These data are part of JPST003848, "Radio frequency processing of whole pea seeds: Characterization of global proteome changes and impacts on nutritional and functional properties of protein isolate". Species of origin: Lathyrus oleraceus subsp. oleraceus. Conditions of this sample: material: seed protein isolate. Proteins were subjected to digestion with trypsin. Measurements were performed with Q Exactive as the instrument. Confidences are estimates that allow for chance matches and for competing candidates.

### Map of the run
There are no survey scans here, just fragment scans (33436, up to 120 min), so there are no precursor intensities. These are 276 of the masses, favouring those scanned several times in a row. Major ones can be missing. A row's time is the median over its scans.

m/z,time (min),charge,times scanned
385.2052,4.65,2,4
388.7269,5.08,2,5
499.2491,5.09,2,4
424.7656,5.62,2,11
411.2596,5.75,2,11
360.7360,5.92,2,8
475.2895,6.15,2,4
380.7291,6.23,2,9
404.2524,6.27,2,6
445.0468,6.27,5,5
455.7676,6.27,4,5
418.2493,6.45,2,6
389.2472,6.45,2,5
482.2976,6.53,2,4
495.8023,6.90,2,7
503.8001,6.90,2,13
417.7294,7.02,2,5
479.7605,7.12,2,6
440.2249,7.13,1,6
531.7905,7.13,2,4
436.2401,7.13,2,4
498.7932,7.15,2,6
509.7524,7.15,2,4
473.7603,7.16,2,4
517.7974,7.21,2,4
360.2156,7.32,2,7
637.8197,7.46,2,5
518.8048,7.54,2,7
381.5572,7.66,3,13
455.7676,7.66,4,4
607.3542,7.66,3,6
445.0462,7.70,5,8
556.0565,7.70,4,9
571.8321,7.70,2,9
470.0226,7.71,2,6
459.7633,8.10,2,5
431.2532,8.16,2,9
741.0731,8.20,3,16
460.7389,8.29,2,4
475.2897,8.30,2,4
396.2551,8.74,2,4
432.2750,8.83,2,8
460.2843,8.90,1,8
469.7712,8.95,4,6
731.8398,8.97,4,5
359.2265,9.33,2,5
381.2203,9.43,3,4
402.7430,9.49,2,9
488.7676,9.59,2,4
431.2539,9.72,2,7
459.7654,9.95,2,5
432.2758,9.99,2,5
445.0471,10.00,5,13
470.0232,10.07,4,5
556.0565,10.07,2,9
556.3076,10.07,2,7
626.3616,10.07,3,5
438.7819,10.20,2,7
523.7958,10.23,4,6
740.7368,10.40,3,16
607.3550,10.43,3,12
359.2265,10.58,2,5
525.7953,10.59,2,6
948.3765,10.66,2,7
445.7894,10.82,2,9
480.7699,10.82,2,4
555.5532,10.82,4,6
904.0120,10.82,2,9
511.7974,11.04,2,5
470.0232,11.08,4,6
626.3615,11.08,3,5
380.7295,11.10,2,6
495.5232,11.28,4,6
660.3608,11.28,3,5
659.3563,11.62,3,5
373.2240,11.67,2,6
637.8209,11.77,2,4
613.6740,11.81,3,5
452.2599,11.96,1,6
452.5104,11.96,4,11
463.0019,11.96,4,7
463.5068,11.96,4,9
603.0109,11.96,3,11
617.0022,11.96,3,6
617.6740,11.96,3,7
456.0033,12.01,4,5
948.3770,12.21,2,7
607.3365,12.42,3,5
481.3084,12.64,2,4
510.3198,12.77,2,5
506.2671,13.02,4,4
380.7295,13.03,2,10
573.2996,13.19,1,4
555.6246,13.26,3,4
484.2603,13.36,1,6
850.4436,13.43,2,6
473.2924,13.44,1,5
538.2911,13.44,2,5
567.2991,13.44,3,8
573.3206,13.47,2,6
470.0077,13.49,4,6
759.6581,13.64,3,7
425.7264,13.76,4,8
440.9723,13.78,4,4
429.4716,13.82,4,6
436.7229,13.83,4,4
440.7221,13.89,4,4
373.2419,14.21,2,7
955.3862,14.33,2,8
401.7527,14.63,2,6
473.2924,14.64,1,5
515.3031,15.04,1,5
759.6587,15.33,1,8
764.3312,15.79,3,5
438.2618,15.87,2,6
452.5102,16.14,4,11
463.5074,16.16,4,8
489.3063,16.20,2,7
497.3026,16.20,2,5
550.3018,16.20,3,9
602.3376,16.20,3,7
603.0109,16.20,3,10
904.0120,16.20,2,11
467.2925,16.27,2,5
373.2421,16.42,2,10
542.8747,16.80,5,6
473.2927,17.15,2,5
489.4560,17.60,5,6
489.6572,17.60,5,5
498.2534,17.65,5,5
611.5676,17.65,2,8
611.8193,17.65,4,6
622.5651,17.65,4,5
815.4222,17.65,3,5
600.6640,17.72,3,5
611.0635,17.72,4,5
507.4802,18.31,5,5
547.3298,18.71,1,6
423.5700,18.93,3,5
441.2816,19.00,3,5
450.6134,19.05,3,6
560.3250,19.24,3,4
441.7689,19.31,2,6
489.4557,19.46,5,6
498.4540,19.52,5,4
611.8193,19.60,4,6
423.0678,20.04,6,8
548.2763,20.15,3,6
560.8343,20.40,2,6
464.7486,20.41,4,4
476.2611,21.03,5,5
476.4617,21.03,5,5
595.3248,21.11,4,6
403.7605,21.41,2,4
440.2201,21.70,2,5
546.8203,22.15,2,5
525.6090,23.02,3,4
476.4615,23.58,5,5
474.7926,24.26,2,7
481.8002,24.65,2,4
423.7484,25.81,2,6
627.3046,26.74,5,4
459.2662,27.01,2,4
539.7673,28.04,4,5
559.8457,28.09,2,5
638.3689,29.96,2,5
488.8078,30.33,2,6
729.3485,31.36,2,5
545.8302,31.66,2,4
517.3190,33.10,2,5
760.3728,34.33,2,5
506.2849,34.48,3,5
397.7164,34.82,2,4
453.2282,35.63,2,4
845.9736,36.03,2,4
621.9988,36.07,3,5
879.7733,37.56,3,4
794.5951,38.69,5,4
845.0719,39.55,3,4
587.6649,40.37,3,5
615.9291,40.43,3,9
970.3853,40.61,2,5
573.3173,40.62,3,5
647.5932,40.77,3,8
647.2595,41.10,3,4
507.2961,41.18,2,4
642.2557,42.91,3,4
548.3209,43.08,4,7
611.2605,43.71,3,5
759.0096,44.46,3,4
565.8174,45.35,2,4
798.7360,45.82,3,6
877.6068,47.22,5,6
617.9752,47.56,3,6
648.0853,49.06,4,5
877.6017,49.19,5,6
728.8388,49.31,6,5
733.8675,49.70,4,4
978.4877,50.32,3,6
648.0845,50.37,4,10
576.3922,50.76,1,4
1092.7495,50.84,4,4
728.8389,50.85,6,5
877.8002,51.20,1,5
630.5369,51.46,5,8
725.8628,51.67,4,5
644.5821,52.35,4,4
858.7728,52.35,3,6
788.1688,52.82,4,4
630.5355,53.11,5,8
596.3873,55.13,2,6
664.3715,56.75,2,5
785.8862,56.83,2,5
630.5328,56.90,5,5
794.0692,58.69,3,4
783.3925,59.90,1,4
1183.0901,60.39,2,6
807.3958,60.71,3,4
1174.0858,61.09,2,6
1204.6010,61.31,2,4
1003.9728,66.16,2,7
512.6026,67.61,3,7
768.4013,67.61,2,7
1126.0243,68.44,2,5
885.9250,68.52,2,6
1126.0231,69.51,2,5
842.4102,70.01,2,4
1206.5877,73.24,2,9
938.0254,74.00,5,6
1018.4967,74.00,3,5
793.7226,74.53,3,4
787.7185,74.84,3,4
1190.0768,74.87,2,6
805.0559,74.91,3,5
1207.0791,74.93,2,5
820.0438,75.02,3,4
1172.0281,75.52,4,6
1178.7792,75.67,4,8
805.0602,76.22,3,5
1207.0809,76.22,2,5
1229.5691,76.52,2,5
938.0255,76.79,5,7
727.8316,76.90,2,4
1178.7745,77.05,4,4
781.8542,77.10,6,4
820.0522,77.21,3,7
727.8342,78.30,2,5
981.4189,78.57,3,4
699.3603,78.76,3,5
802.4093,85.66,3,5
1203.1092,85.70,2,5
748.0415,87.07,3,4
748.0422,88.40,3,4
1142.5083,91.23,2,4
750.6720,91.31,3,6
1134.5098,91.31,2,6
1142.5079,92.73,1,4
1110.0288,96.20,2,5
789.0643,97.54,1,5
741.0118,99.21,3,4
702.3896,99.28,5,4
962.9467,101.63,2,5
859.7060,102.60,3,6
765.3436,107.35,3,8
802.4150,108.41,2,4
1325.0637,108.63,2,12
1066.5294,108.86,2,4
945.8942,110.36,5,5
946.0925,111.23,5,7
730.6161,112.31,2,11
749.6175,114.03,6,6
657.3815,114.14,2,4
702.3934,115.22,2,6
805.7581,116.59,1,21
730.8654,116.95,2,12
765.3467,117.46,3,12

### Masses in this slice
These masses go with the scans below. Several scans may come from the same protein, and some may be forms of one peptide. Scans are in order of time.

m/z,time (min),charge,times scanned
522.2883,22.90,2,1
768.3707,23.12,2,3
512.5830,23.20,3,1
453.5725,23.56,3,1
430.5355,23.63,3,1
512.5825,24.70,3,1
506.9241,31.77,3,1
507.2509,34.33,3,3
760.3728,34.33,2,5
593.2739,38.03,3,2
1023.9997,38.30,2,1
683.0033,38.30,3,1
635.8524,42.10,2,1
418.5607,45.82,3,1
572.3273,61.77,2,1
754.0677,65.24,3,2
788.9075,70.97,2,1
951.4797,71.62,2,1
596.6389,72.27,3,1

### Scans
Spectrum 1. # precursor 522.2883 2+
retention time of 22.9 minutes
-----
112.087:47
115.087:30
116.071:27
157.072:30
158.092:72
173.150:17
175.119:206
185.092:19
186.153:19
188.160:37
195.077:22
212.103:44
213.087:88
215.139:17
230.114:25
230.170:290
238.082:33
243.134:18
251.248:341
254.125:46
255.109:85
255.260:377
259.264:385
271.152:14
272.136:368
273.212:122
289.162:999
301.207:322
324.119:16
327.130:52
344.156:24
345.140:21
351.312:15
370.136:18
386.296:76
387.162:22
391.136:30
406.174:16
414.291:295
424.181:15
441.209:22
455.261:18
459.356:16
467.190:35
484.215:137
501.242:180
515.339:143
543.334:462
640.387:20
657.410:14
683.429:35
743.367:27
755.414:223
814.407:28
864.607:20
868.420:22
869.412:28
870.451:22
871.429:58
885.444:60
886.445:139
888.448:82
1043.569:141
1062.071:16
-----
Marked peaks: 175.119 -> y1 +R; 289.162 -> y2 +N; 501.242 -> y4 +PD; 743.367 -> y6 +LE; 301.207 -> b1 +[TMT6plex]-A; 414.291 -> b2 +L; 543.334 -> b3 +E; 640.387 -> b4 +P; 755.414 -> b5 +D; 158.092 -> y1-NH3; 271.152 -> y2-H2O; 272.136 -> y2-NH3; 387.162 -> y3-NH3; 484.215 -> y4-NH3; 273.212 -> a1; 386.296 -> a2; 515.339 -> a3; 1043.569 -> p; 185.092 -> int(PD-CO); 213.087 -> int(PD); 215.139 -> int(LE-CO); 243.134 -> int(LE); 327.130 -> int(PDN); 112.087 -> immonium R-NH3; 230.170 -> tag ion
Best match: [TMT6plex]-ALEPDNR, probability 99%

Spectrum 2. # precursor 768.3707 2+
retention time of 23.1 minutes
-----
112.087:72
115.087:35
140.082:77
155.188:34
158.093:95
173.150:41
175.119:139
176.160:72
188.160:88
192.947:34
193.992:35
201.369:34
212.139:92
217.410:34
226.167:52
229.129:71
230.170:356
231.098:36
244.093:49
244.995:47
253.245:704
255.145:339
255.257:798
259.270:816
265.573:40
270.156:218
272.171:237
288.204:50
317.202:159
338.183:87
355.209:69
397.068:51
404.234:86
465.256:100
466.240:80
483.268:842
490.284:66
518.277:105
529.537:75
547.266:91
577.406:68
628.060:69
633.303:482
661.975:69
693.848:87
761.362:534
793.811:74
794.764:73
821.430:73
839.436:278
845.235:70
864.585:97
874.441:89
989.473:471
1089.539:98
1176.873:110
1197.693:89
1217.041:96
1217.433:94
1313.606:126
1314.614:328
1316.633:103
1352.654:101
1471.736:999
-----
Marked peaks: 175.119 -> y1 +R; 272.171 -> y2 +P; 547.266 -> y4 +QM[Oxidation]; 317.202 -> b1 +[TMT6plex]-S; 404.234 -> b2 +S; 518.277 -> b3 +N; 633.303 -> b4 +N[Deamidated]; 761.362 -> b5 +Q; 874.441 -> b6 +L; 989.473 -> b7 +D; 158.093 -> y1-NH3; 255.145 -> y2-NH3; 355.209 -> y3-CH4SO; 483.268 -> y4-CH4SO; 839.436 -> y7-CH4SO; 490.284 -> a3; 112.087 -> immonium R-NH3; 230.170 -> tag ion
Best match: [TMT6plex]-SSNN[Deamidated]QLDQM[Oxidation]PR, probability 98%

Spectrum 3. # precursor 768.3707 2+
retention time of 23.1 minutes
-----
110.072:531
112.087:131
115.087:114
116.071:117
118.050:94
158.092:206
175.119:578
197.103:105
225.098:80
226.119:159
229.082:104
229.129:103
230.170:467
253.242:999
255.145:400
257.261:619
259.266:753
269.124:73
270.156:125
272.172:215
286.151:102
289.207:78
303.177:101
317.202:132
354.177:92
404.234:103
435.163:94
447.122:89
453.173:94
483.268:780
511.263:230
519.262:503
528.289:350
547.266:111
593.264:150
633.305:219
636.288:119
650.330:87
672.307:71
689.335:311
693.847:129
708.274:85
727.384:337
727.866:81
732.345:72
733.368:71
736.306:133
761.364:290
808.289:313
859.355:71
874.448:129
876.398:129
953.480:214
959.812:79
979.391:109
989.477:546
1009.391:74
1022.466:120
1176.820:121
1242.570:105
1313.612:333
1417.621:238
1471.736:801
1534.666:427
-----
Same precursor as scan 2 and at about the same time. A modification may sit on another residue here, which would move the fragments between the two sites. Shared peaks include scan 2's b2, b4, b5, b6, b7, y1, y2 and y4.
Marked peaks: 175.119 -> y1 +R; 272.172 -> y2 +P; 547.266 -> y4 +QM[Oxidation]; 317.202 -> b1 +[TMT6plex]-S; 404.234 -> b2 +S; 519.262 -> b3 +N[Deamidated]; 633.305 -> b4 +N; 761.364 -> b5 +Q; 874.448 -> b6 +L; 989.477 -> b7 +D; 158.092 -> y1-NH3; 255.145 -> y2-NH3; 483.268 -> y4-CH4SO; 953.480 -> y8-CH4SO; 289.207 -> a1; 733.368 -> a5; 112.087 -> immonium R-NH3; 230.170 -> tag ion
Best match: [TMT6plex]-SSN[Deamidated]NQLDQM[Oxidation]PR, probability 98%

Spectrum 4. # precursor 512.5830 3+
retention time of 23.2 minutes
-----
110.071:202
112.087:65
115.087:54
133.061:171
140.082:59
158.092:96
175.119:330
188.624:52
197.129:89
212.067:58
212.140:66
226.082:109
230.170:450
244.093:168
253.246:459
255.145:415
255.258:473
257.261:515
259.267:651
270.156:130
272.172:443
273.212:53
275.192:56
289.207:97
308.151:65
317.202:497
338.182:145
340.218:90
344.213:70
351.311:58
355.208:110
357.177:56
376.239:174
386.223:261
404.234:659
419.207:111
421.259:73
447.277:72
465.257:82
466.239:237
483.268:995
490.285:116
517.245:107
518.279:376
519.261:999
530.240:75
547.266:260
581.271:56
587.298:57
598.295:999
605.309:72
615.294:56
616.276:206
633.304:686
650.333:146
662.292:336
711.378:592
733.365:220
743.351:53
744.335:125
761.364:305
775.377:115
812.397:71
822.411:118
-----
The same neutral mass as scan 2, in a different charge state and at about the same time. A modification may sit on another residue here, which would move the fragments between the two sites. Recurring here: that scan's b1, b2, b4, b5, y1, y2 and y4.
Marked peaks: 175.119 -> y1 +R; 272.172 -> y2 +P; 419.207 -> y3 +M[Oxidation]; 547.266 -> y4 +Q; 662.292 -> y5 +D; 775.377 -> y6 +L; 317.202 -> b1 +[TMT6plex]-S; 404.234 -> b2 +S; 519.261 -> b3 +N[Deamidated]; 633.304 -> b4 +N; 761.364 -> b5 +Q; 158.092 -> y1-NH3; 255.145 -> y2-NH3; 355.208 -> y3-CH4SO; 483.268 -> y4-CH4SO; 530.240 -> y4-NH3; 598.295 -> y5-CH4SO; 711.378 -> y6-CH4SO; 386.223 -> b2-H2O; 615.294 -> b4-H2O; 616.276 -> b4-NH3; 743.351 -> b5-H2O; 744.335 -> b5-NH3; 289.207 -> a1; 376.239 -> a2; 605.309 -> a4; 733.365 -> a5; 244.093 -> int(DQ); 357.177 -> int(QLD); 112.087 -> immonium R-NH3; 230.170 -> tag ion
Best match: [TMT6plex]-SSN[Deamidated]NQLDQM[Oxidation]PR, probability 55%; or [TMT6plex]-SSNN[Deamidated]QLDQM[Oxidation]PR, probability 40%
The peaks do not settle the modification site.

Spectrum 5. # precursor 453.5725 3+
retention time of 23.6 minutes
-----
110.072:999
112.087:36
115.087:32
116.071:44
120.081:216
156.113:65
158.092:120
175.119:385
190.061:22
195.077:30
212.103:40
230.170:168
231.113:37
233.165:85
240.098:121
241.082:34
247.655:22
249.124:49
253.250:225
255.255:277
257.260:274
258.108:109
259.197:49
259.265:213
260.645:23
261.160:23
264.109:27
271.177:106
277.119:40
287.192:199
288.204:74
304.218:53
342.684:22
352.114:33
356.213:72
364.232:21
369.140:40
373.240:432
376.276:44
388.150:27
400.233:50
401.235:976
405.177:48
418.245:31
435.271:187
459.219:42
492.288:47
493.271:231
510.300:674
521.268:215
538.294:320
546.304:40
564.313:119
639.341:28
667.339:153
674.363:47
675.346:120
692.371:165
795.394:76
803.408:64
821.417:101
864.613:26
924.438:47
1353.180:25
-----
Marked peaks: 175.119 -> y1 +R; 288.204 -> y2 +L; 435.271 -> y3 +F; 564.313 -> y4 +E; 692.371 -> y5 +Q; 821.417 -> y6 +E; 287.192 -> b1 +[TMT6plex]-G; 401.235 -> b2 +N; 538.294 -> b3 +H; 667.339 -> b4 +E; 795.394 -> b5 +Q; 924.438 -> b6 +E; 158.092 -> y1-NH3; 271.177 -> y2-NH3; 418.245 -> y3-NH3; 546.304 -> y4-H2O; 674.363 -> y5-H2O; 675.346 -> y5-NH3; 803.408 -> y6-H2O; 521.268 -> b3-NH3; 260.645 -> b3-H2O^2+; 259.197 -> a1; 373.240 -> a2; 510.300 -> a3; 639.341 -> a4; 233.165 -> int(FL-CO); 240.098 -> int(EQ-H2O); 249.124 -> int(EF-CO); 258.108 -> int(EQ); 261.160 -> int(FL); 277.119 -> int(EF); 405.177 -> int(QEF); 110.072 -> immonium H; 112.087 -> immonium R-NH3; 120.081 -> immonium F; 230.170 -> tag ion
Best match: [TMT6plex]-GNHEQEFLR, probability 99%

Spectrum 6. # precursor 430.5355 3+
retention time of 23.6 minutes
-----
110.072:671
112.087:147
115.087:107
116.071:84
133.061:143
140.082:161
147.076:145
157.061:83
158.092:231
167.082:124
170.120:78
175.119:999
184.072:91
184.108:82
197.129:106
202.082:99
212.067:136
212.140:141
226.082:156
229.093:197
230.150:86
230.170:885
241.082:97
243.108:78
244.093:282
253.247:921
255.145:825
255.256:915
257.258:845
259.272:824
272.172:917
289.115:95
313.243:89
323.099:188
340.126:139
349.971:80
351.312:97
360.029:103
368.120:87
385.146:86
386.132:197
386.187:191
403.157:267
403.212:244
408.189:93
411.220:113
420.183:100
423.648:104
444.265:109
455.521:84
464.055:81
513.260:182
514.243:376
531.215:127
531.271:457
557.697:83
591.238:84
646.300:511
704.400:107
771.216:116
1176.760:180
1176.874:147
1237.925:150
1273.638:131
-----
Marked peaks: 175.119 -> y1 +R; 272.172 -> y2 +P; 403.212 -> y3 +M; 531.271 -> y4 +Q; 646.300 -> y5 +D; 289.115 -> b3 +SSN; 403.157 -> b4 +N; 531.215 -> b5 +Q; 158.092 -> y1-NH3; 255.145 -> y2-NH3; 386.187 -> y3-NH3; 513.260 -> y4-H2O; 514.243 -> y4-NH3; 157.061 -> b2-H2O; 385.146 -> b4-H2O; 386.132 -> b4-NH3; 147.076 -> a2; 112.087 -> immonium R-NH3
Best match: SSNNQLDQMPR, probability 99%

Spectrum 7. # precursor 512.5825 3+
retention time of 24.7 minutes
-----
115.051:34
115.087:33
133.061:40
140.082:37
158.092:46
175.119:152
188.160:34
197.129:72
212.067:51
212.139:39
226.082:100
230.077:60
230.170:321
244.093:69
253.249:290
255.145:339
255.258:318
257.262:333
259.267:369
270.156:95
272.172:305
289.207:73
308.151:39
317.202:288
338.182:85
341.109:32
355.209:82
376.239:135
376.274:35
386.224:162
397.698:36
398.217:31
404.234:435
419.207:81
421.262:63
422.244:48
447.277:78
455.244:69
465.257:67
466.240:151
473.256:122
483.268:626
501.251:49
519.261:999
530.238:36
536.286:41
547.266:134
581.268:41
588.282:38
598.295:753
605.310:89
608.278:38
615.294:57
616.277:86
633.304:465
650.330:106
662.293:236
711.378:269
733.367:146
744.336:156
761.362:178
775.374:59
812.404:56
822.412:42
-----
Same neutral mass as scan 2, at another charge, but 2 min later. A modification may sit on another residue here, which would move the fragments between the two sites. Recurring here: scan 2's b1, b2, b4, b5, y1, y2 and y4.
Marked peaks: 175.119 -> y1 +R; 272.172 -> y2 +P; 419.207 -> y3 +M[Oxidation]; 547.266 -> y4 +Q; 662.293 -> y5 +D; 775.374 -> y6 +L; 317.202 -> b1 +[TMT6plex]-S; 404.234 -> b2 +S; 519.261 -> b3 +N[Deamidated]; 633.304 -> b4 +N; 761.362 -> b5 +Q; 158.092 -> y1-NH3; 255.145 -> y2-NH3; 355.209 -> y3-CH4SO; 483.268 -> y4-CH4SO; 530.238 -> y4-NH3; 598.295 -> y5-CH4SO; 711.378 -> y6-CH4SO; 386.224 -> b2-H2O; 501.251 -> b3-H2O; 615.294 -> b4-H2O; 616.277 -> b4-NH3; 744.336 -> b5-NH3; 289.207 -> a1; 376.239 -> a2; 605.310 -> a4; 733.367 -> a5; 230.077 -> int(N[Deamidated]N); 244.093 -> int(DQ); 230.170 -> tag ion
Best match: [TMT6plex]-SSN[Deamidated]NQLDQM[Oxidation]PR, probability 98%

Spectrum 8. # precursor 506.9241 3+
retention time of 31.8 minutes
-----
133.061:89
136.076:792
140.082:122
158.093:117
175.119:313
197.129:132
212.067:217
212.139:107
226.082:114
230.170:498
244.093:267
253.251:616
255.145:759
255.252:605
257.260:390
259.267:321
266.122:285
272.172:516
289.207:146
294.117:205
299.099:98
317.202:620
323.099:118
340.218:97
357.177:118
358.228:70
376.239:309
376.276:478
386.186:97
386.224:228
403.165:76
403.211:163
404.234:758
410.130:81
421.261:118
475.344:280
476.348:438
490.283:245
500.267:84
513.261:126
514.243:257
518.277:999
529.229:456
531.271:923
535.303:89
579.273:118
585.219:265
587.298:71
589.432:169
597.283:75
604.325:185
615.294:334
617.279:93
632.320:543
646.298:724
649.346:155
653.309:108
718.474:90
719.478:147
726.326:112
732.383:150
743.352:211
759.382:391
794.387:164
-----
Against scan 6, this peptide measures about 229.17 Da heavier. Shared peaks include that scan's y1, y2, y3, y4 and y5. Moved by the same mass: scan 6's b3 to 518.277, b4 to 632.320.
Marked peaks: 175.119 -> y1 +R; 272.172 -> y2 +P; 403.211 -> y3 +M; 531.271 -> y4 +Q; 646.298 -> y5 +D; 759.382 -> y6 +L; 317.202 -> b1 +[TMT6plex]-S; 404.234 -> b2 +S; 518.277 -> b3 +N; 632.320 -> b4 +N; 158.093 -> y1-NH3; 255.145 -> y2-NH3; 386.186 -> y3-NH3; 513.261 -> y4-H2O; 514.243 -> y4-NH3; 386.224 -> b2-H2O; 500.267 -> b3-H2O; 615.294 -> b4-NH3; 743.352 -> b5-NH3; 289.207 -> a1; 376.239 -> a2; 490.283 -> a3; 604.325 -> a4; 244.093 -> int(DQ); 357.177 -> int(QLD); 230.170 -> tag ion
Best match: [TMT6plex]-SSNNQLDQMPR, probability 99%

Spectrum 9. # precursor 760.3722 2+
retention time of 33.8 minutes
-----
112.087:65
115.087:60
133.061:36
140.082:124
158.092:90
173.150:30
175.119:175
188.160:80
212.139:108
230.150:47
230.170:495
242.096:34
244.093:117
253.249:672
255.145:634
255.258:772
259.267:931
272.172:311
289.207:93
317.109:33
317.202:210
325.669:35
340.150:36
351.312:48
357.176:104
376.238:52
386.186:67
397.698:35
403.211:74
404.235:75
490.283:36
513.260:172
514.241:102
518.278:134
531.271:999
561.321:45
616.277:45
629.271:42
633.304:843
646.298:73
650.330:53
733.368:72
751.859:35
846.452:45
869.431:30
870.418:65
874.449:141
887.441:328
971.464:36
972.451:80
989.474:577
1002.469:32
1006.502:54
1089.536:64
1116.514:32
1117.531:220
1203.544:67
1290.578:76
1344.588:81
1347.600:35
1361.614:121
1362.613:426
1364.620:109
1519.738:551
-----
Against scan 8, this peptide measures about 0.98 Da heavier. Recurring here: scan 8's b1, b2, b3, y1, y2, y3, y4 and y5. Moved by the same mass: scan 8's b4 to 633.304.
Marked peaks: 175.119 -> y1 +R; 272.172 -> y2 +P; 403.211 -> y3 +M; 531.271 -> y4 +Q; 646.298 -> y5 +D; 887.441 -> y7 +QL; 1002.469 -> y8 +N[Deamidated]; 1116.514 -> y9 +N; 1203.544 -> y10 +S; 317.202 -> b1 +[TMT6plex]-S; 404.235 -> b2 +S; 518.278 -> b3 +N; 633.304 -> b4 +N[Deamidated]; 874.449 -> b6 +QL; 989.474 -> b7 +D; 1117.531 -> b8 +Q; 158.092 -> y1-NH3; 255.145 -> y2-NH3; 386.186 -> y3-NH3; 513.260 -> y4-H2O; 514.241 -> y4-NH3; 629.271 -> y5-NH3; 869.431 -> y7-H2O; 870.418 -> y7-NH3; 616.277 -> b4-NH3; 971.464 -> b7-H2O; 972.451 -> b7-NH3; 289.207 -> a1; 376.238 -> a2; 490.283 -> a3; 846.452 -> a6; 1089.536 -> a8; 751.859 -> p-NH3^2+; 1519.738 -> p; 244.093 -> int(N[Deamidated]Q); 317.109 -> int(SNN[Deamidated]); 357.176 -> int(N[Deamidated]QL); 112.087 -> immonium R-NH3; 230.170 -> tag ion
Best match: [TMT6plex]-SSNN[Deamidated]QLDQMPR, probability 99%

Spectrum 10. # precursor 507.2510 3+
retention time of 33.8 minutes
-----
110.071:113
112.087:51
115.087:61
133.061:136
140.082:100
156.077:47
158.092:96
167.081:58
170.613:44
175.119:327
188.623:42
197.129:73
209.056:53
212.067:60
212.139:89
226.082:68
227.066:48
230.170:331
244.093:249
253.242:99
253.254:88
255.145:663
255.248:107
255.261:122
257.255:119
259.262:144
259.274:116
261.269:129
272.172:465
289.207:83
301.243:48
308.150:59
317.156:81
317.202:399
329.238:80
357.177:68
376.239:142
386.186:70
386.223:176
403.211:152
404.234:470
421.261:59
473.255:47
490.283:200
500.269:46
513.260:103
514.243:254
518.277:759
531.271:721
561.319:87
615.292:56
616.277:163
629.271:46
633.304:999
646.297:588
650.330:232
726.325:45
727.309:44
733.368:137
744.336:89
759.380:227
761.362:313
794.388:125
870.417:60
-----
The same neutral mass as scan 9, in a different charge state and at about the same time. Recurring here: that scan's b2, b3, b4, y1, y2, y3, y4 and y5.
Marked peaks: 175.119 -> y1 +R; 272.172 -> y2 +P; 403.211 -> y3 +M; 531.271 -> y4 +Q; 646.297 -> y5 +D; 759.380 -> y6 +L; 317.202 -> b1 +[TMT6plex]-S; 404.234 -> b2 +S; 518.277 -> b3 +N; 633.304 -> b4 +N[Deamidated]; 761.362 -> b5 +Q; 158.092 -> y1-NH3; 255.145 -> y2-NH3; 386.186 -> y3-NH3; 513.260 -> y4-H2O; 514.243 -> y4-NH3; 629.271 -> y5-NH3; 870.417 -> y7-NH3; 386.223 -> b2-H2O; 500.269 -> b3-H2O; 615.292 -> b4-H2O; 616.277 -> b4-NH3; 744.336 -> b5-NH3; 289.207 -> a1; 376.239 -> a2; 490.283 -> a3; 733.368 -> a5; 244.093 -> int(N[Deamidated]Q); 357.177 -> int(N[Deamidated]QL); 112.087 -> immonium R-NH3; 230.170 -> tag ion
Best match: [TMT6plex]-SSNN[Deamidated]QLDQMPR, probability 99%

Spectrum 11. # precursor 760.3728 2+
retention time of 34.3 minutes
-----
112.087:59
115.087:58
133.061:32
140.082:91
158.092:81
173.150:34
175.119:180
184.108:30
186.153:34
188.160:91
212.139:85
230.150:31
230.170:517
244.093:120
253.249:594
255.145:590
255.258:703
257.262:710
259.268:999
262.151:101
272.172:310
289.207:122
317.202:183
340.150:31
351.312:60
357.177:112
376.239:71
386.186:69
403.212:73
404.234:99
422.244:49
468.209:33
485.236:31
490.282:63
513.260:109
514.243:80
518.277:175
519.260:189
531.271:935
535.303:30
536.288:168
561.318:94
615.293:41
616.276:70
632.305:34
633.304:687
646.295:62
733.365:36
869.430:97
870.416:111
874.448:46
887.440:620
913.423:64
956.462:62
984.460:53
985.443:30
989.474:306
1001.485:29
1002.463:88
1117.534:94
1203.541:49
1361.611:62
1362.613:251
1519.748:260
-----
The same neutral mass as scan 10, at another charge. Shared peaks include that scan's b2, b3, b4, y1, y2, y3, y4 and y5.
Marked peaks: 175.119 -> y1 +R; 272.172 -> y2 +P; 403.212 -> y3 +M; 531.271 -> y4 +Q; 646.295 -> y5 +D; 887.440 -> y7 +QL; 1002.463 -> y8 +N[Deamidated]; 1203.541 -> y10 +SN; 317.202 -> b1 +[TMT6plex]-S; 404.234 -> b2 +S; 518.277 -> b3 +N; 633.304 -> b4 +N[Deamidated]; 874.448 -> b6 +QL; 989.474 -> b7 +D; 1117.534 -> b8 +Q; 158.092 -> y1-NH3; 255.145 -> y2-NH3; 386.186 -> y3-NH3; 513.260 -> y4-H2O; 514.243 -> y4-NH3; 869.430 -> y7-H2O; 870.416 -> y7-NH3; 984.460 -> y8-H2O; 985.443 -> y8-NH3; 615.293 -> b4-H2O; 616.276 -> b4-NH3; 289.207 -> a1; 376.239 -> a2; 490.282 -> a3; 244.093 -> int(N[Deamidated]Q); 357.177 -> int(N[Deamidated]QL); 485.236 -> int(QLDQ); 112.087 -> immonium R-NH3; 230.170 -> tag ion
Best match: [TMT6plex]-SSNN[Deamidated]QLDQMPR, probability 99%

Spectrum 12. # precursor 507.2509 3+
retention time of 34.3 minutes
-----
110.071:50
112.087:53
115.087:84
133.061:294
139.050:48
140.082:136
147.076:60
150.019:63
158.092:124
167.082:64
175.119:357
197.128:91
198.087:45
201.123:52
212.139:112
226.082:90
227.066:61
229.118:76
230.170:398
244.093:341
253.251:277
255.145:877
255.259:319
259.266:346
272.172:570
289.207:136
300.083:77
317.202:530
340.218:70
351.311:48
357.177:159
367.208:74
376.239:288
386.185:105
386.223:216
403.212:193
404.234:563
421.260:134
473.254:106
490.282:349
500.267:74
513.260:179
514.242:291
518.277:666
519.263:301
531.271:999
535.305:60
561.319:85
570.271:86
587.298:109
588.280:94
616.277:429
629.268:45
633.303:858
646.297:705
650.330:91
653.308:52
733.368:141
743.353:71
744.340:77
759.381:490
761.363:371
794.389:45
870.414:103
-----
Same neutral mass as scan 11, at another charge and at about the same time. The peaks in common include that scan's b2, b3, b4, y1, y2, y3, y4 and y5.
Marked peaks: 175.119 -> y1 +R; 272.172 -> y2 +P; 403.212 -> y3 +M; 531.271 -> y4 +Q; 646.297 -> y5 +D; 759.381 -> y6 +L; 317.202 -> b1 +[TMT6plex]-S; 404.234 -> b2 +S; 518.277 -> b3 +N; 633.303 -> b4 +N[Deamidated]; 761.363 -> b5 +Q; 158.092 -> y1-NH3; 255.145 -> y2-NH3; 386.185 -> y3-NH3; 513.260 -> y4-H2O; 514.242 -> y4-NH3; 629.268 -> y5-NH3; 870.414 -> y7-NH3; 386.223 -> b2-H2O; 500.267 -> b3-H2O; 616.277 -> b4-NH3; 743.353 -> b5-H2O; 744.340 -> b5-NH3; 289.207 -> a1; 376.239 -> a2; 490.282 -> a3; 733.368 -> a5; 201.123 -> int(LD-CO); 229.118 -> int(LD); 244.093 -> int(N[Deamidated]Q); 357.177 -> int(N[Deamidated]QL); 112.087 -> immonium R-NH3; 230.170 -> tag ion
Best match: [TMT6plex]-SSNN[Deamidated]QLDQMPR, probability 95%

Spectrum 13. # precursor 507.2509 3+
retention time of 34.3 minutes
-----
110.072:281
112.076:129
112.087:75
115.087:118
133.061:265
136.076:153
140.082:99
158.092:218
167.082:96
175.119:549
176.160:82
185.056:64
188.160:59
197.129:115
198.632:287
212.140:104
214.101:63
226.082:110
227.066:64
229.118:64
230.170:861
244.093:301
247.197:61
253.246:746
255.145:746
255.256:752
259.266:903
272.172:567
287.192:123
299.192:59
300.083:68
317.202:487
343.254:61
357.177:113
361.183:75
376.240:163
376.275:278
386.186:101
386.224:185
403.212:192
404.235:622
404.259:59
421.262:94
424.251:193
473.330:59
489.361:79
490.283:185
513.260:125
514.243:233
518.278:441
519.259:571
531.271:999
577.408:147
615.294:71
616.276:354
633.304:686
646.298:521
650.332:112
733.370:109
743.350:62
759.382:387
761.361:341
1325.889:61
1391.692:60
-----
Same precursor as scan 12 and at about the same time. The peaks in common include scan 12's b4, b5, y1, y2, y3, y4, y5 and y6.
Marked peaks: 175.119 -> y1 +R; 272.172 -> y2 +P; 403.212 -> y3 +M; 531.271 -> y4 +Q; 646.298 -> y5 +D; 759.382 -> y6 +L; 317.202 -> b1 +[TMT6plex]-S; 404.235 -> b2 +S; 518.278 -> b3 +N; 633.304 -> b4 +N[Deamidated]; 761.361 -> b5 +Q; 158.092 -> y1-NH3; 255.145 -> y2-NH3; 386.186 -> y3-NH3; 513.260 -> y4-H2O; 514.243 -> y4-NH3; 386.224 -> b2-H2O; 615.294 -> b4-H2O; 616.276 -> b4-NH3; 743.350 -> b5-H2O; 376.240 -> a2; 490.283 -> a3; 733.370 -> a5; 229.118 -> int(LD); 244.093 -> int(N[Deamidated]Q); 357.177 -> int(N[Deamidated]QL); 112.087 -> immonium R-NH3; 230.170 -> tag ion
Best match: [TMT6plex]-SSNN[Deamidated]QLDQMPR, probability 55%; or [TMT6plex]-SSN[Deamidated]NQLDQMPR, probability 40%
The peaks do not settle the modification site.

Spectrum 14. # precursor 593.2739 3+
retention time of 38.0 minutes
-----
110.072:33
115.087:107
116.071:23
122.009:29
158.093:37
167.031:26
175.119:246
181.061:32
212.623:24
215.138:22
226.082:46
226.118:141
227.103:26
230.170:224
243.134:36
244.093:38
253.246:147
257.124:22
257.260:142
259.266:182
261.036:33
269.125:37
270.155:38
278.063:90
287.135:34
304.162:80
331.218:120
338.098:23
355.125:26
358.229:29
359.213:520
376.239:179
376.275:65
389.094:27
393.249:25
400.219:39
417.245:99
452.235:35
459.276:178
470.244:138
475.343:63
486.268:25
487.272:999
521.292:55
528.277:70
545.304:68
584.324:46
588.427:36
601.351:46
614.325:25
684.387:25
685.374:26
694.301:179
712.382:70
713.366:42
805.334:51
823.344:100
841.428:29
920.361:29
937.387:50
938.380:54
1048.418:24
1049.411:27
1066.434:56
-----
Marked peaks: 175.119 -> y1 +R; 304.162 -> y2 +E; 417.245 -> y3 +L; 545.304 -> y4 +Q; 694.301 -> y5 +C[+45.9877]; 823.344 -> y6 +E; 937.387 -> y7 +N; 359.213 -> b1 +[+229.1629]-E; 487.272 -> b2 +Q; 584.324 -> b3 +P; 713.366 -> b4 +E; 841.428 -> b5 +Q; 158.093 -> y1-NH3; 287.135 -> y2-NH3; 400.219 -> y3-NH3; 528.277 -> y4-NH3; 805.334 -> y6-H2O; 920.361 -> y7-NH3; 1048.418 -> y8-NH3; 470.244 -> b2-NH3; 331.218 -> a1; 459.276 -> a2; 685.374 -> a4; 215.138 -> int(LE-CO); 226.082 -> int(NE-H2O); 226.118 -> int(QP); 227.103 -> int(PE); 243.134 -> int(LE); 244.093 -> int(NE); 278.063 -> int(C[+45.9877]Q); 230.170 -> tag ion
Best match: [+229.1629]-EQPEQNEC[+45.9877]QLER, probability 90%

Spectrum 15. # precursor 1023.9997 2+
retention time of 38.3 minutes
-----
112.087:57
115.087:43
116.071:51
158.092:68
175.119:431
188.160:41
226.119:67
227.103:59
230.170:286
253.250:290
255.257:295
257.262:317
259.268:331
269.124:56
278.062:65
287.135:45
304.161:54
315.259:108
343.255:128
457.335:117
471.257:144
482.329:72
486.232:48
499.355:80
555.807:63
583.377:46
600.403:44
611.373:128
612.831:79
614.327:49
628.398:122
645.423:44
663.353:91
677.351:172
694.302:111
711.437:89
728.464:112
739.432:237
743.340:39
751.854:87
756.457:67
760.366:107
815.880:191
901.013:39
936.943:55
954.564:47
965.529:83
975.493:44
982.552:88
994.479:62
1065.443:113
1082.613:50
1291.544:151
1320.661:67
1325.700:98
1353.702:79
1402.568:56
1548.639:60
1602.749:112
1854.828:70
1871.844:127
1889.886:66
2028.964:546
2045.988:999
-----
Compared with scan 14, the neutral mass is about 269.18 Da heavier. The peaks in common include that scan's y1, y2 and y5. Shifted by that mass: that scan's b1 to 628.398 (b3 here), b2 to 756.457 (b4 here), b4 to 982.552 (b6 here).
Marked peaks: 175.119 -> y1 +R; 304.161 -> y2 +E; 694.302 -> y5 +C[+45.9877]QL; 1065.443 -> y8 +QNE; 1291.544 -> y10 +PE; 1548.639 -> y12 +EQ; 343.255 -> b1 +[+229.1629]-L; 499.355 -> b2 +R; 628.398 -> b3 +E; 756.457 -> b4 +Q; 982.552 -> b6 +PE; 555.807 -> b7^2+ +Q; 612.831 -> b8^2+ +N; 1353.702 -> b9 +E; 677.351 -> b9^2+; 751.854 -> b10^2+ +C[+45.9877]; 815.880 -> b11^2+ +Q; 936.943 -> b13^2+ +LE; 158.092 -> y1-NH3; 287.135 -> y2-NH3; 1402.568 -> y11-NH3; 482.329 -> b2-NH3; 611.373 -> b3-NH3; 739.432 -> b4-NH3; 965.529 -> b6-NH3; 743.340 -> b10-NH3^2+; 315.259 -> a1; 600.403 -> a3; 728.464 -> a4; 954.564 -> a6; 1325.700 -> a9; 112.087 -> immonium R-NH3; 230.170 -> tag ion
Best match: [+229.1629]-LREQPEQNEC[+45.9877]QLER, probability 90%

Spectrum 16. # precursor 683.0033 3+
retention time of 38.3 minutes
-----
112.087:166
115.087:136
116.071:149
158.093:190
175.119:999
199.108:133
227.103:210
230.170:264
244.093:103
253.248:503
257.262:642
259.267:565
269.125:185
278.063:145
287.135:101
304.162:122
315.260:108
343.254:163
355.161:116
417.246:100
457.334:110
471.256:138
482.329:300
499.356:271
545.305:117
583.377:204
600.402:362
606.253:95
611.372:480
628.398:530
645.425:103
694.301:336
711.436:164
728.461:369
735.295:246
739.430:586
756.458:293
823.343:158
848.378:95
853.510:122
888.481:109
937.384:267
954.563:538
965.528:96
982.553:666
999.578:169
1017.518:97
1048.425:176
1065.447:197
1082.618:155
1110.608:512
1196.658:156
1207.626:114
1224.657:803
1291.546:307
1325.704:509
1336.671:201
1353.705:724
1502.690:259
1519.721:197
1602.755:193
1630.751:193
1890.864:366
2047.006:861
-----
The same neutral mass as scan 15, at another charge and at about the same time. Shared peaks include scan 15's b4, b6, b9, y1, y2, y5, y8 and y10.
Marked peaks: 175.119 -> y1 +R; 304.162 -> y2 +E; 417.246 -> y3 +L; 545.305 -> y4 +Q; 694.301 -> y5 +C[+45.9877]; 823.343 -> y6 +E; 937.384 -> y7 +N; 1065.447 -> y8 +Q; 1291.546 -> y10 +PE; 343.254 -> b1 +[+229.1629]-L; 499.356 -> b2 +R; 628.398 -> b3 +E; 756.458 -> b4 +Q; 853.510 -> b5 +P; 982.553 -> b6 +E; 1110.608 -> b7 +Q; 1224.657 -> b8 +N; 1353.705 -> b9 +E; 1502.690 -> b10 +C[+45.9877]; 1630.751 -> b11 +Q; 158.093 -> y1-NH3; 287.135 -> y2-NH3; 1048.425 -> y8-NH3; 482.329 -> b2-NH3; 611.372 -> b3-NH3; 739.430 -> b4-NH3; 965.528 -> b6-NH3; 1207.626 -> b8-NH3; 1336.671 -> b9-NH3; 315.260 -> a1; 600.402 -> a3; 728.461 -> a4; 954.563 -> a6; 1082.618 -> a7; 1196.658 -> a8; 1325.704 -> a9; 1602.755 -> a11; 199.108 -> int(PE-CO); 227.103 -> int(PE); 244.093 -> int(NE); 278.063 -> int(C[+45.9877]Q); 355.161 -> int(EQP); 112.087 -> immonium R-NH3; 230.170 -> tag ion
Best match: [+229.1629]-LREQPEQNEC[+45.9877]QLER, probability 90%

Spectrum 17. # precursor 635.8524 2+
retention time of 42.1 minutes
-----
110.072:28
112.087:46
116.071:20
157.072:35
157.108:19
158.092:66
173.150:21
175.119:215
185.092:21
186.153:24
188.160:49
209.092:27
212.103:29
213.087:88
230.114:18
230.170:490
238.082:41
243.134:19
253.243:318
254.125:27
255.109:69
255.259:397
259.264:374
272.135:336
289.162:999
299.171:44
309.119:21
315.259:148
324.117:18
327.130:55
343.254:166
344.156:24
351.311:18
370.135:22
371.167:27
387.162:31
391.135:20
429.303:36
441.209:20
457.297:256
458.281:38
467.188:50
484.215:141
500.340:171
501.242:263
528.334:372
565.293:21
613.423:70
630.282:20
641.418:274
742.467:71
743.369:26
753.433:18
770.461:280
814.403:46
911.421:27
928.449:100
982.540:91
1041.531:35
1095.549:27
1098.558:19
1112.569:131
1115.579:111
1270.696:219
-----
Against scan 1, this peptide measures about 227.13 Da heavier. The peaks in common include that scan's y1, y2, y4 and y6. Moved by the same mass: scan 1's b1 to 528.334 (b3 here), b2 to 641.418 (b4 here), b3 to 770.461 (b5 here), b5 to 982.540 (b7 here).
Marked peaks: 175.119 -> y1 +R; 289.162 -> y2 +N; 501.242 -> y4 +PD; 630.282 -> y5 +E; 743.369 -> y6 +L; 814.403 -> y7 +A; 928.449 -> y8 +N; 343.254 -> b1 +[TMT6plex]-L; 457.297 -> b2 +N; 528.334 -> b3 +A; 641.418 -> b4 +L; 770.461 -> b5 +E; 982.540 -> b7 +PD; 157.108 -> y1-H2O; 158.092 -> y1-NH3; 272.135 -> y2-NH3; 387.162 -> y3-NH3; 484.215 -> y4-NH3; 911.421 -> y8-NH3; 753.433 -> b5-NH3; 315.259 -> a1; 429.303 -> a2; 500.340 -> a3; 613.423 -> a4; 742.467 -> a5; 1270.696 -> p; 185.092 -> int(PD-CO); 213.087 -> int(PD); 243.134 -> int(LE); 299.171 -> int(NAL); 327.130 -> int(PDN); 112.087 -> immonium R-NH3; 230.170 -> tag ion
Best match: [TMT6plex]-LNALEPDNR, probability 99%

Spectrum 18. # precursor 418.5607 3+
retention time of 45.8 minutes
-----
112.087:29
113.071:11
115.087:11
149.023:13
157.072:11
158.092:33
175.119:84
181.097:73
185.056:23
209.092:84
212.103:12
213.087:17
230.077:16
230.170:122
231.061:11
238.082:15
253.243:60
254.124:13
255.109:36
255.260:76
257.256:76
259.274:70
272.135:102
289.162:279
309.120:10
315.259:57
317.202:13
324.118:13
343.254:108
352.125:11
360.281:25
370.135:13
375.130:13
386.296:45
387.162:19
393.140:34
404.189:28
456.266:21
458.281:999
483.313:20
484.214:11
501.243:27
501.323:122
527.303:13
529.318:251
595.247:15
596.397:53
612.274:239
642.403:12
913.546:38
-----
Relative to scan 17, this peptide measures about 17.03 Da lighter. Recurring here: that scan's b1, y1, y2 and y4.
Marked peaks: 175.119 -> y1 +R; 289.162 -> y2 +N; 404.189 -> y3 +D; 501.243 -> y4 +P; 343.254 -> b1 +[TMT6plex]-L; 158.092 -> y1-NH3; 272.135 -> y2-NH3; 387.162 -> y3-NH3; 484.214 -> y4-NH3; 612.274 -> y5-H2O; 315.259 -> a1; 483.313 -> a3; 112.087 -> immonium R-NH3; 230.170 -> tag ion
Best match: [TMT6plex]-LN[Ammonia-loss]ALEPDNR, probability 65%

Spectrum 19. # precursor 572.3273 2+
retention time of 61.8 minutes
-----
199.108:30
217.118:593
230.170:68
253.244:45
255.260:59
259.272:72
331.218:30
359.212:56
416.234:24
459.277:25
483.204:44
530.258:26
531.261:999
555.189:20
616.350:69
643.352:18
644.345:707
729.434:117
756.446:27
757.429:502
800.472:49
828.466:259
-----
Marked peaks: 217.118 -> y2 +PT; 359.212 -> b1 +[TMT6plex]-E; 416.234 -> b2 +G; 531.261 -> b3 +D; 644.345 -> b4 +I; 757.429 -> b5 +I; 828.466 -> b6 +A; 199.108 -> y2-H2O; 331.218 -> a1; 616.350 -> a4; 729.434 -> a5; 800.472 -> a6; 230.170 -> tag ion
Best match: [TMT6plex]-EGDIIAVPT, probability 99%

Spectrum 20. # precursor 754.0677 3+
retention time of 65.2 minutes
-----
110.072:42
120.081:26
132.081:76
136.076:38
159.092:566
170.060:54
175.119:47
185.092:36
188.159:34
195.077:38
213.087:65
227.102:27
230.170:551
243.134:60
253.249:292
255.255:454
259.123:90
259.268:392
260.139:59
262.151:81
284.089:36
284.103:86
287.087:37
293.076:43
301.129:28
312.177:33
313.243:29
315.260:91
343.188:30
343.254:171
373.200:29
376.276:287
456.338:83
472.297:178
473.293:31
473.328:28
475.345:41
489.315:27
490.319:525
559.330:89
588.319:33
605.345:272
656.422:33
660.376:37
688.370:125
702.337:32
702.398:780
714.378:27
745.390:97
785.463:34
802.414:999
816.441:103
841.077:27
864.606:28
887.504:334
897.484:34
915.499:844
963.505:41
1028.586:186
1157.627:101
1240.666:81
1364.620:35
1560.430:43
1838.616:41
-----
Marked peaks: 376.276 -> y1 +K[TMT6plex]; 490.319 -> y2 +N; 605.345 -> y3 +N[Deamidated]; 702.398 -> y4 +P; 816.441 -> y5 +N; 343.254 -> b1 +[TMT6plex]-I; 472.297 -> b2 +E; 559.330 -> b3 +S; 688.370 -> b4 +E; 745.390 -> b5 +G; 802.414 -> b6 +G; 915.499 -> b7 +L; 1028.586 -> b8 +I; 1157.627 -> b9 +E; 473.293 -> y2-NH3; 588.319 -> y3-NH3; 343.188 -> y4-NH3^2+; 897.484 -> b7-H2O; 1240.666 -> b10-H2O; 315.260 -> a1; 660.376 -> a4; 887.504 -> a7; 185.092 -> int(PN[Deamidated]-CO); 213.087 -> int(PN[Deamidated]); 243.134 -> int(IE); 301.129 -> int(WN); 159.092 -> immonium W; 230.170 -> tag ion
Best match: [TMT6plex]-IESEGGLIETWNPN[Deamidated]NK[TMT6plex], probability 99%

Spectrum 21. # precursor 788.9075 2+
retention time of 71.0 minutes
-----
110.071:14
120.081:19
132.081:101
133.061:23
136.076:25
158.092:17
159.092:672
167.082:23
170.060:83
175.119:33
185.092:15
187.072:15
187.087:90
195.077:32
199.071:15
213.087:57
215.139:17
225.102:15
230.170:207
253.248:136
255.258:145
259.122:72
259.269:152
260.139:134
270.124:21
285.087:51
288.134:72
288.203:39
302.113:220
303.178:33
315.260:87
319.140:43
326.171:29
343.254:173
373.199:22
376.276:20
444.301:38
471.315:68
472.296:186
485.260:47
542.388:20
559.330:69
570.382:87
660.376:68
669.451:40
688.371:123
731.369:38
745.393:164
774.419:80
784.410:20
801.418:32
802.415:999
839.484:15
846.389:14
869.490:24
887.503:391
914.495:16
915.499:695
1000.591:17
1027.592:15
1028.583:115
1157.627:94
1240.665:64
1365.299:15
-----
Against scan 20, this peptide measures about 683.38 Da lighter. Shared peaks include that scan's b2, b3, b4, b5, b6, b7, b8 and b9. Shifted by that mass: that scan's y5 to 133.061 (y1 here).
Marked peaks: 133.061 -> y1 +N; 319.140 -> y2 +W; 343.254 -> b1 +[TMT6plex]-I; 472.296 -> b2 +E; 559.330 -> b3 +S; 688.371 -> b4 +E; 745.393 -> b5 +G; 802.415 -> b6 +G; 915.499 -> b7 +L; 1028.583 -> b8 +I; 1157.627 -> b9 +E; 302.113 -> y2-NH3; 784.410 -> b6-H2O; 1240.665 -> b10-H2O; 315.260 -> a1; 444.301 -> a2; 660.376 -> a4; 774.419 -> a6; 887.503 -> a7; 1000.591 -> a8; 187.072 -> int(EG); 260.139 -> int(TW-CO); 270.124 -> int(TW-H2O); 288.134 -> int(TW); 159.092 -> immonium W; 230.170 -> tag ion
Best match: [TMT6plex]-IESEGGLIETWN, probability 99%

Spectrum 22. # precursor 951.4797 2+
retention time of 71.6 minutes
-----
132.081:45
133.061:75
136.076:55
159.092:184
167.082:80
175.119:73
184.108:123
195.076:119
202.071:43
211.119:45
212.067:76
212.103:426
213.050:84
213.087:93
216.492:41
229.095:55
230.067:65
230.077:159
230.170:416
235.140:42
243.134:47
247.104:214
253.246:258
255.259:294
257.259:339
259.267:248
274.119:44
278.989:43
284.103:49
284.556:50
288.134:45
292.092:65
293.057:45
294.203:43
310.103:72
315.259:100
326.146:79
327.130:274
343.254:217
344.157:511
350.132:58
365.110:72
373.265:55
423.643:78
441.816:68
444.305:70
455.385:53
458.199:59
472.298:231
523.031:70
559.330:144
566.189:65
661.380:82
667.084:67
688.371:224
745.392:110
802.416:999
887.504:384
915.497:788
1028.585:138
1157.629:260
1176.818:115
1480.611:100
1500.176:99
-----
Relative to scan 21, this peptide measures about 325.14 Da heavier. Shared peaks include that scan's b3, b4, b5, b6, b7, b8, b9 and y1.
Marked peaks: 133.061 -> y1 +N; 247.104 -> y2 +N; 344.157 -> y3 +P; 458.199 -> y4 +N; 343.254 -> b1 +[TMT6plex]-I; 472.298 -> b2 +E; 559.330 -> b3 +S; 688.371 -> b4 +E; 745.392 -> b5 +G; 802.416 -> b6 +G; 915.497 -> b7 +L; 1028.585 -> b8 +I; 1157.629 -> b9 +E; 229.095 -> y2-H2O; 230.077 -> y2-NH3; 326.146 -> y3-H2O; 327.130 -> y3-NH3; 315.259 -> a1; 444.305 -> a2; 887.504 -> a7; 184.108 -> int(NP-CO); 212.103 -> int(NP); 243.134 -> int(IE); 288.134 -> int(TW); 159.092 -> immonium W; 230.170 -> tag ion
Best match: [TMT6plex]-IESEGGLIETWNPNN, probability 99%

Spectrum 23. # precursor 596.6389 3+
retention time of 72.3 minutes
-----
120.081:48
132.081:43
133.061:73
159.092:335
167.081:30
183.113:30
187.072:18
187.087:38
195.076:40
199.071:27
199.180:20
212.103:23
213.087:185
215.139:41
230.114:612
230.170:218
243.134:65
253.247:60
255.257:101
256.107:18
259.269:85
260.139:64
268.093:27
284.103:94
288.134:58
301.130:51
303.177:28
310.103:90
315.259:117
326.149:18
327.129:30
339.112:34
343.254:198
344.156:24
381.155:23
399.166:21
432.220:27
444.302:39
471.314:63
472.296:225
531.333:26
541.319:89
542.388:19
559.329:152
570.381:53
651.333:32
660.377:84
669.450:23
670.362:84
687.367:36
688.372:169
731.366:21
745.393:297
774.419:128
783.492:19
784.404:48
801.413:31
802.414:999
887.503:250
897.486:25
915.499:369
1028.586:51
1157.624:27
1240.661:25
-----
Against scan 22, this peptide measures about 114.05 Da lighter. The peaks in common include that scan's b3, b4, b5, b6, b7, b8, b9 and y1. Shifted by that mass: scan 22's y3 to 230.114 (y2 here), y4 to 344.156 (y3 here).
Marked peaks: 133.061 -> y1 +N; 230.114 -> y2 +P; 344.156 -> y3 +N; 343.254 -> b1 +[TMT6plex]-I; 472.296 -> b2 +E; 559.329 -> b3 +S; 688.372 -> b4 +E; 745.393 -> b5 +G; 802.414 -> b6 +G; 915.499 -> b7 +L; 1028.586 -> b8 +I; 1157.624 -> b9 +E; 212.103 -> y2-H2O; 213.087 -> y2-NH3; 326.149 -> y3-H2O; 327.129 -> y3-NH3; 541.319 -> b3-H2O; 670.362 -> b4-H2O; 784.404 -> b6-H2O; 897.486 -> b7-H2O; 1240.661 -> b10-H2O; 315.259 -> a1; 444.302 -> a2; 531.333 -> a3; 660.377 -> a4; 774.419 -> a6; 887.503 -> a7; 187.072 -> int(EG); 215.139 -> int(IE-CO); 243.134 -> int(IE); 260.139 -> int(TW-CO); 288.134 -> int(TW); 301.130 -> int(WN); 159.092 -> immonium W; 230.170 -> tag ion
Best match: [TMT6plex]-IESEGGLIETWNPN, probability 99%

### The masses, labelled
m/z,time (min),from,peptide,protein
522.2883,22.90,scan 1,[TMT6plex]-ALEPDNR,LEGA2 (or a close relative)
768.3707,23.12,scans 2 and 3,[TMT6plex]-SSNN[Deamidated]QLDQM[Oxidation]PR,LEGA2 (or a close relative)
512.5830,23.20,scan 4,[TMT6plex]-SSN[Deamidated]NQLDQM[Oxidation]PR (site uncertain),LEGA2 (or a close relative)
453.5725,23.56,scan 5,[TMT6plex]-GNHEQEFLR,LEGA2
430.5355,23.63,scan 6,SSNNQLDQMPR,LEGA2 (or a close relative)
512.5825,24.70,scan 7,[TMT6plex]-SSN[Deamidated]NQLDQM[Oxidation]PR,LEGA2 (or a close relative)
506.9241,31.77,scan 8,[TMT6plex]-SSNNQLDQMPR,LEGA2 (or a close relative)
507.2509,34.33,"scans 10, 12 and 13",[TMT6plex]-SSNN[Deamidated]QLDQMPR,LEGA2 (or a close relative)
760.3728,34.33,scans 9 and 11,[TMT6plex]-SSNN[Deamidated]QLDQMPR,LEGA2 (or a close relative)
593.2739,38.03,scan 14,[+229.1629]-EQPEQNEC[+45.9877]QLER,LEGA2
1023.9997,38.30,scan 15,[+229.1629]-LREQPEQNEC[+45.9877]QLER,LEGA2
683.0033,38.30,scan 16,[+229.1629]-LREQPEQNEC[+45.9877]QLER,LEGA2
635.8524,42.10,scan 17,[TMT6plex]-LNALEPDNR,LEGA2
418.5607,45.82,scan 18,[TMT6plex]-LN[Ammonia-loss]ALEPDNR (uncertain),"LEGA2, if the peptide is right"
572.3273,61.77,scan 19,[TMT6plex]-EGDIIAVPT,LEGA2 (or a close relative)
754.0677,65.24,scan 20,[TMT6plex]-IESEGGLIETWNPN[Deamidated]NK[TMT6plex],LEGA2 (or a close relative)
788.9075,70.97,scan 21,[TMT6plex]-IESEGGLIETWN,LEGA2 (or a close relative)
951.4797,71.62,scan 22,[TMT6plex]-IESEGGLIETWNPNN,LEGA2 (or a close relative)
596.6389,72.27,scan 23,[TMT6plex]-IESEGGLIETWNPN,LEGA2 (or a close relative)

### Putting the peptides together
- Scans 1, 2, 3, 4, 5, 6, 7, 8, 9, 10, 11, 12, 13, 14, 15, 16, 17, 19, 20, 21, 22 and 23: 11 peptides of Legumin A2 (LEGA2, P15838). These scans cover residues 23-61, 138-146, 170-180 and 186-194 of its 520 residues. 7 of the peptides could also come from a close relative. Scan 18 may belong here too.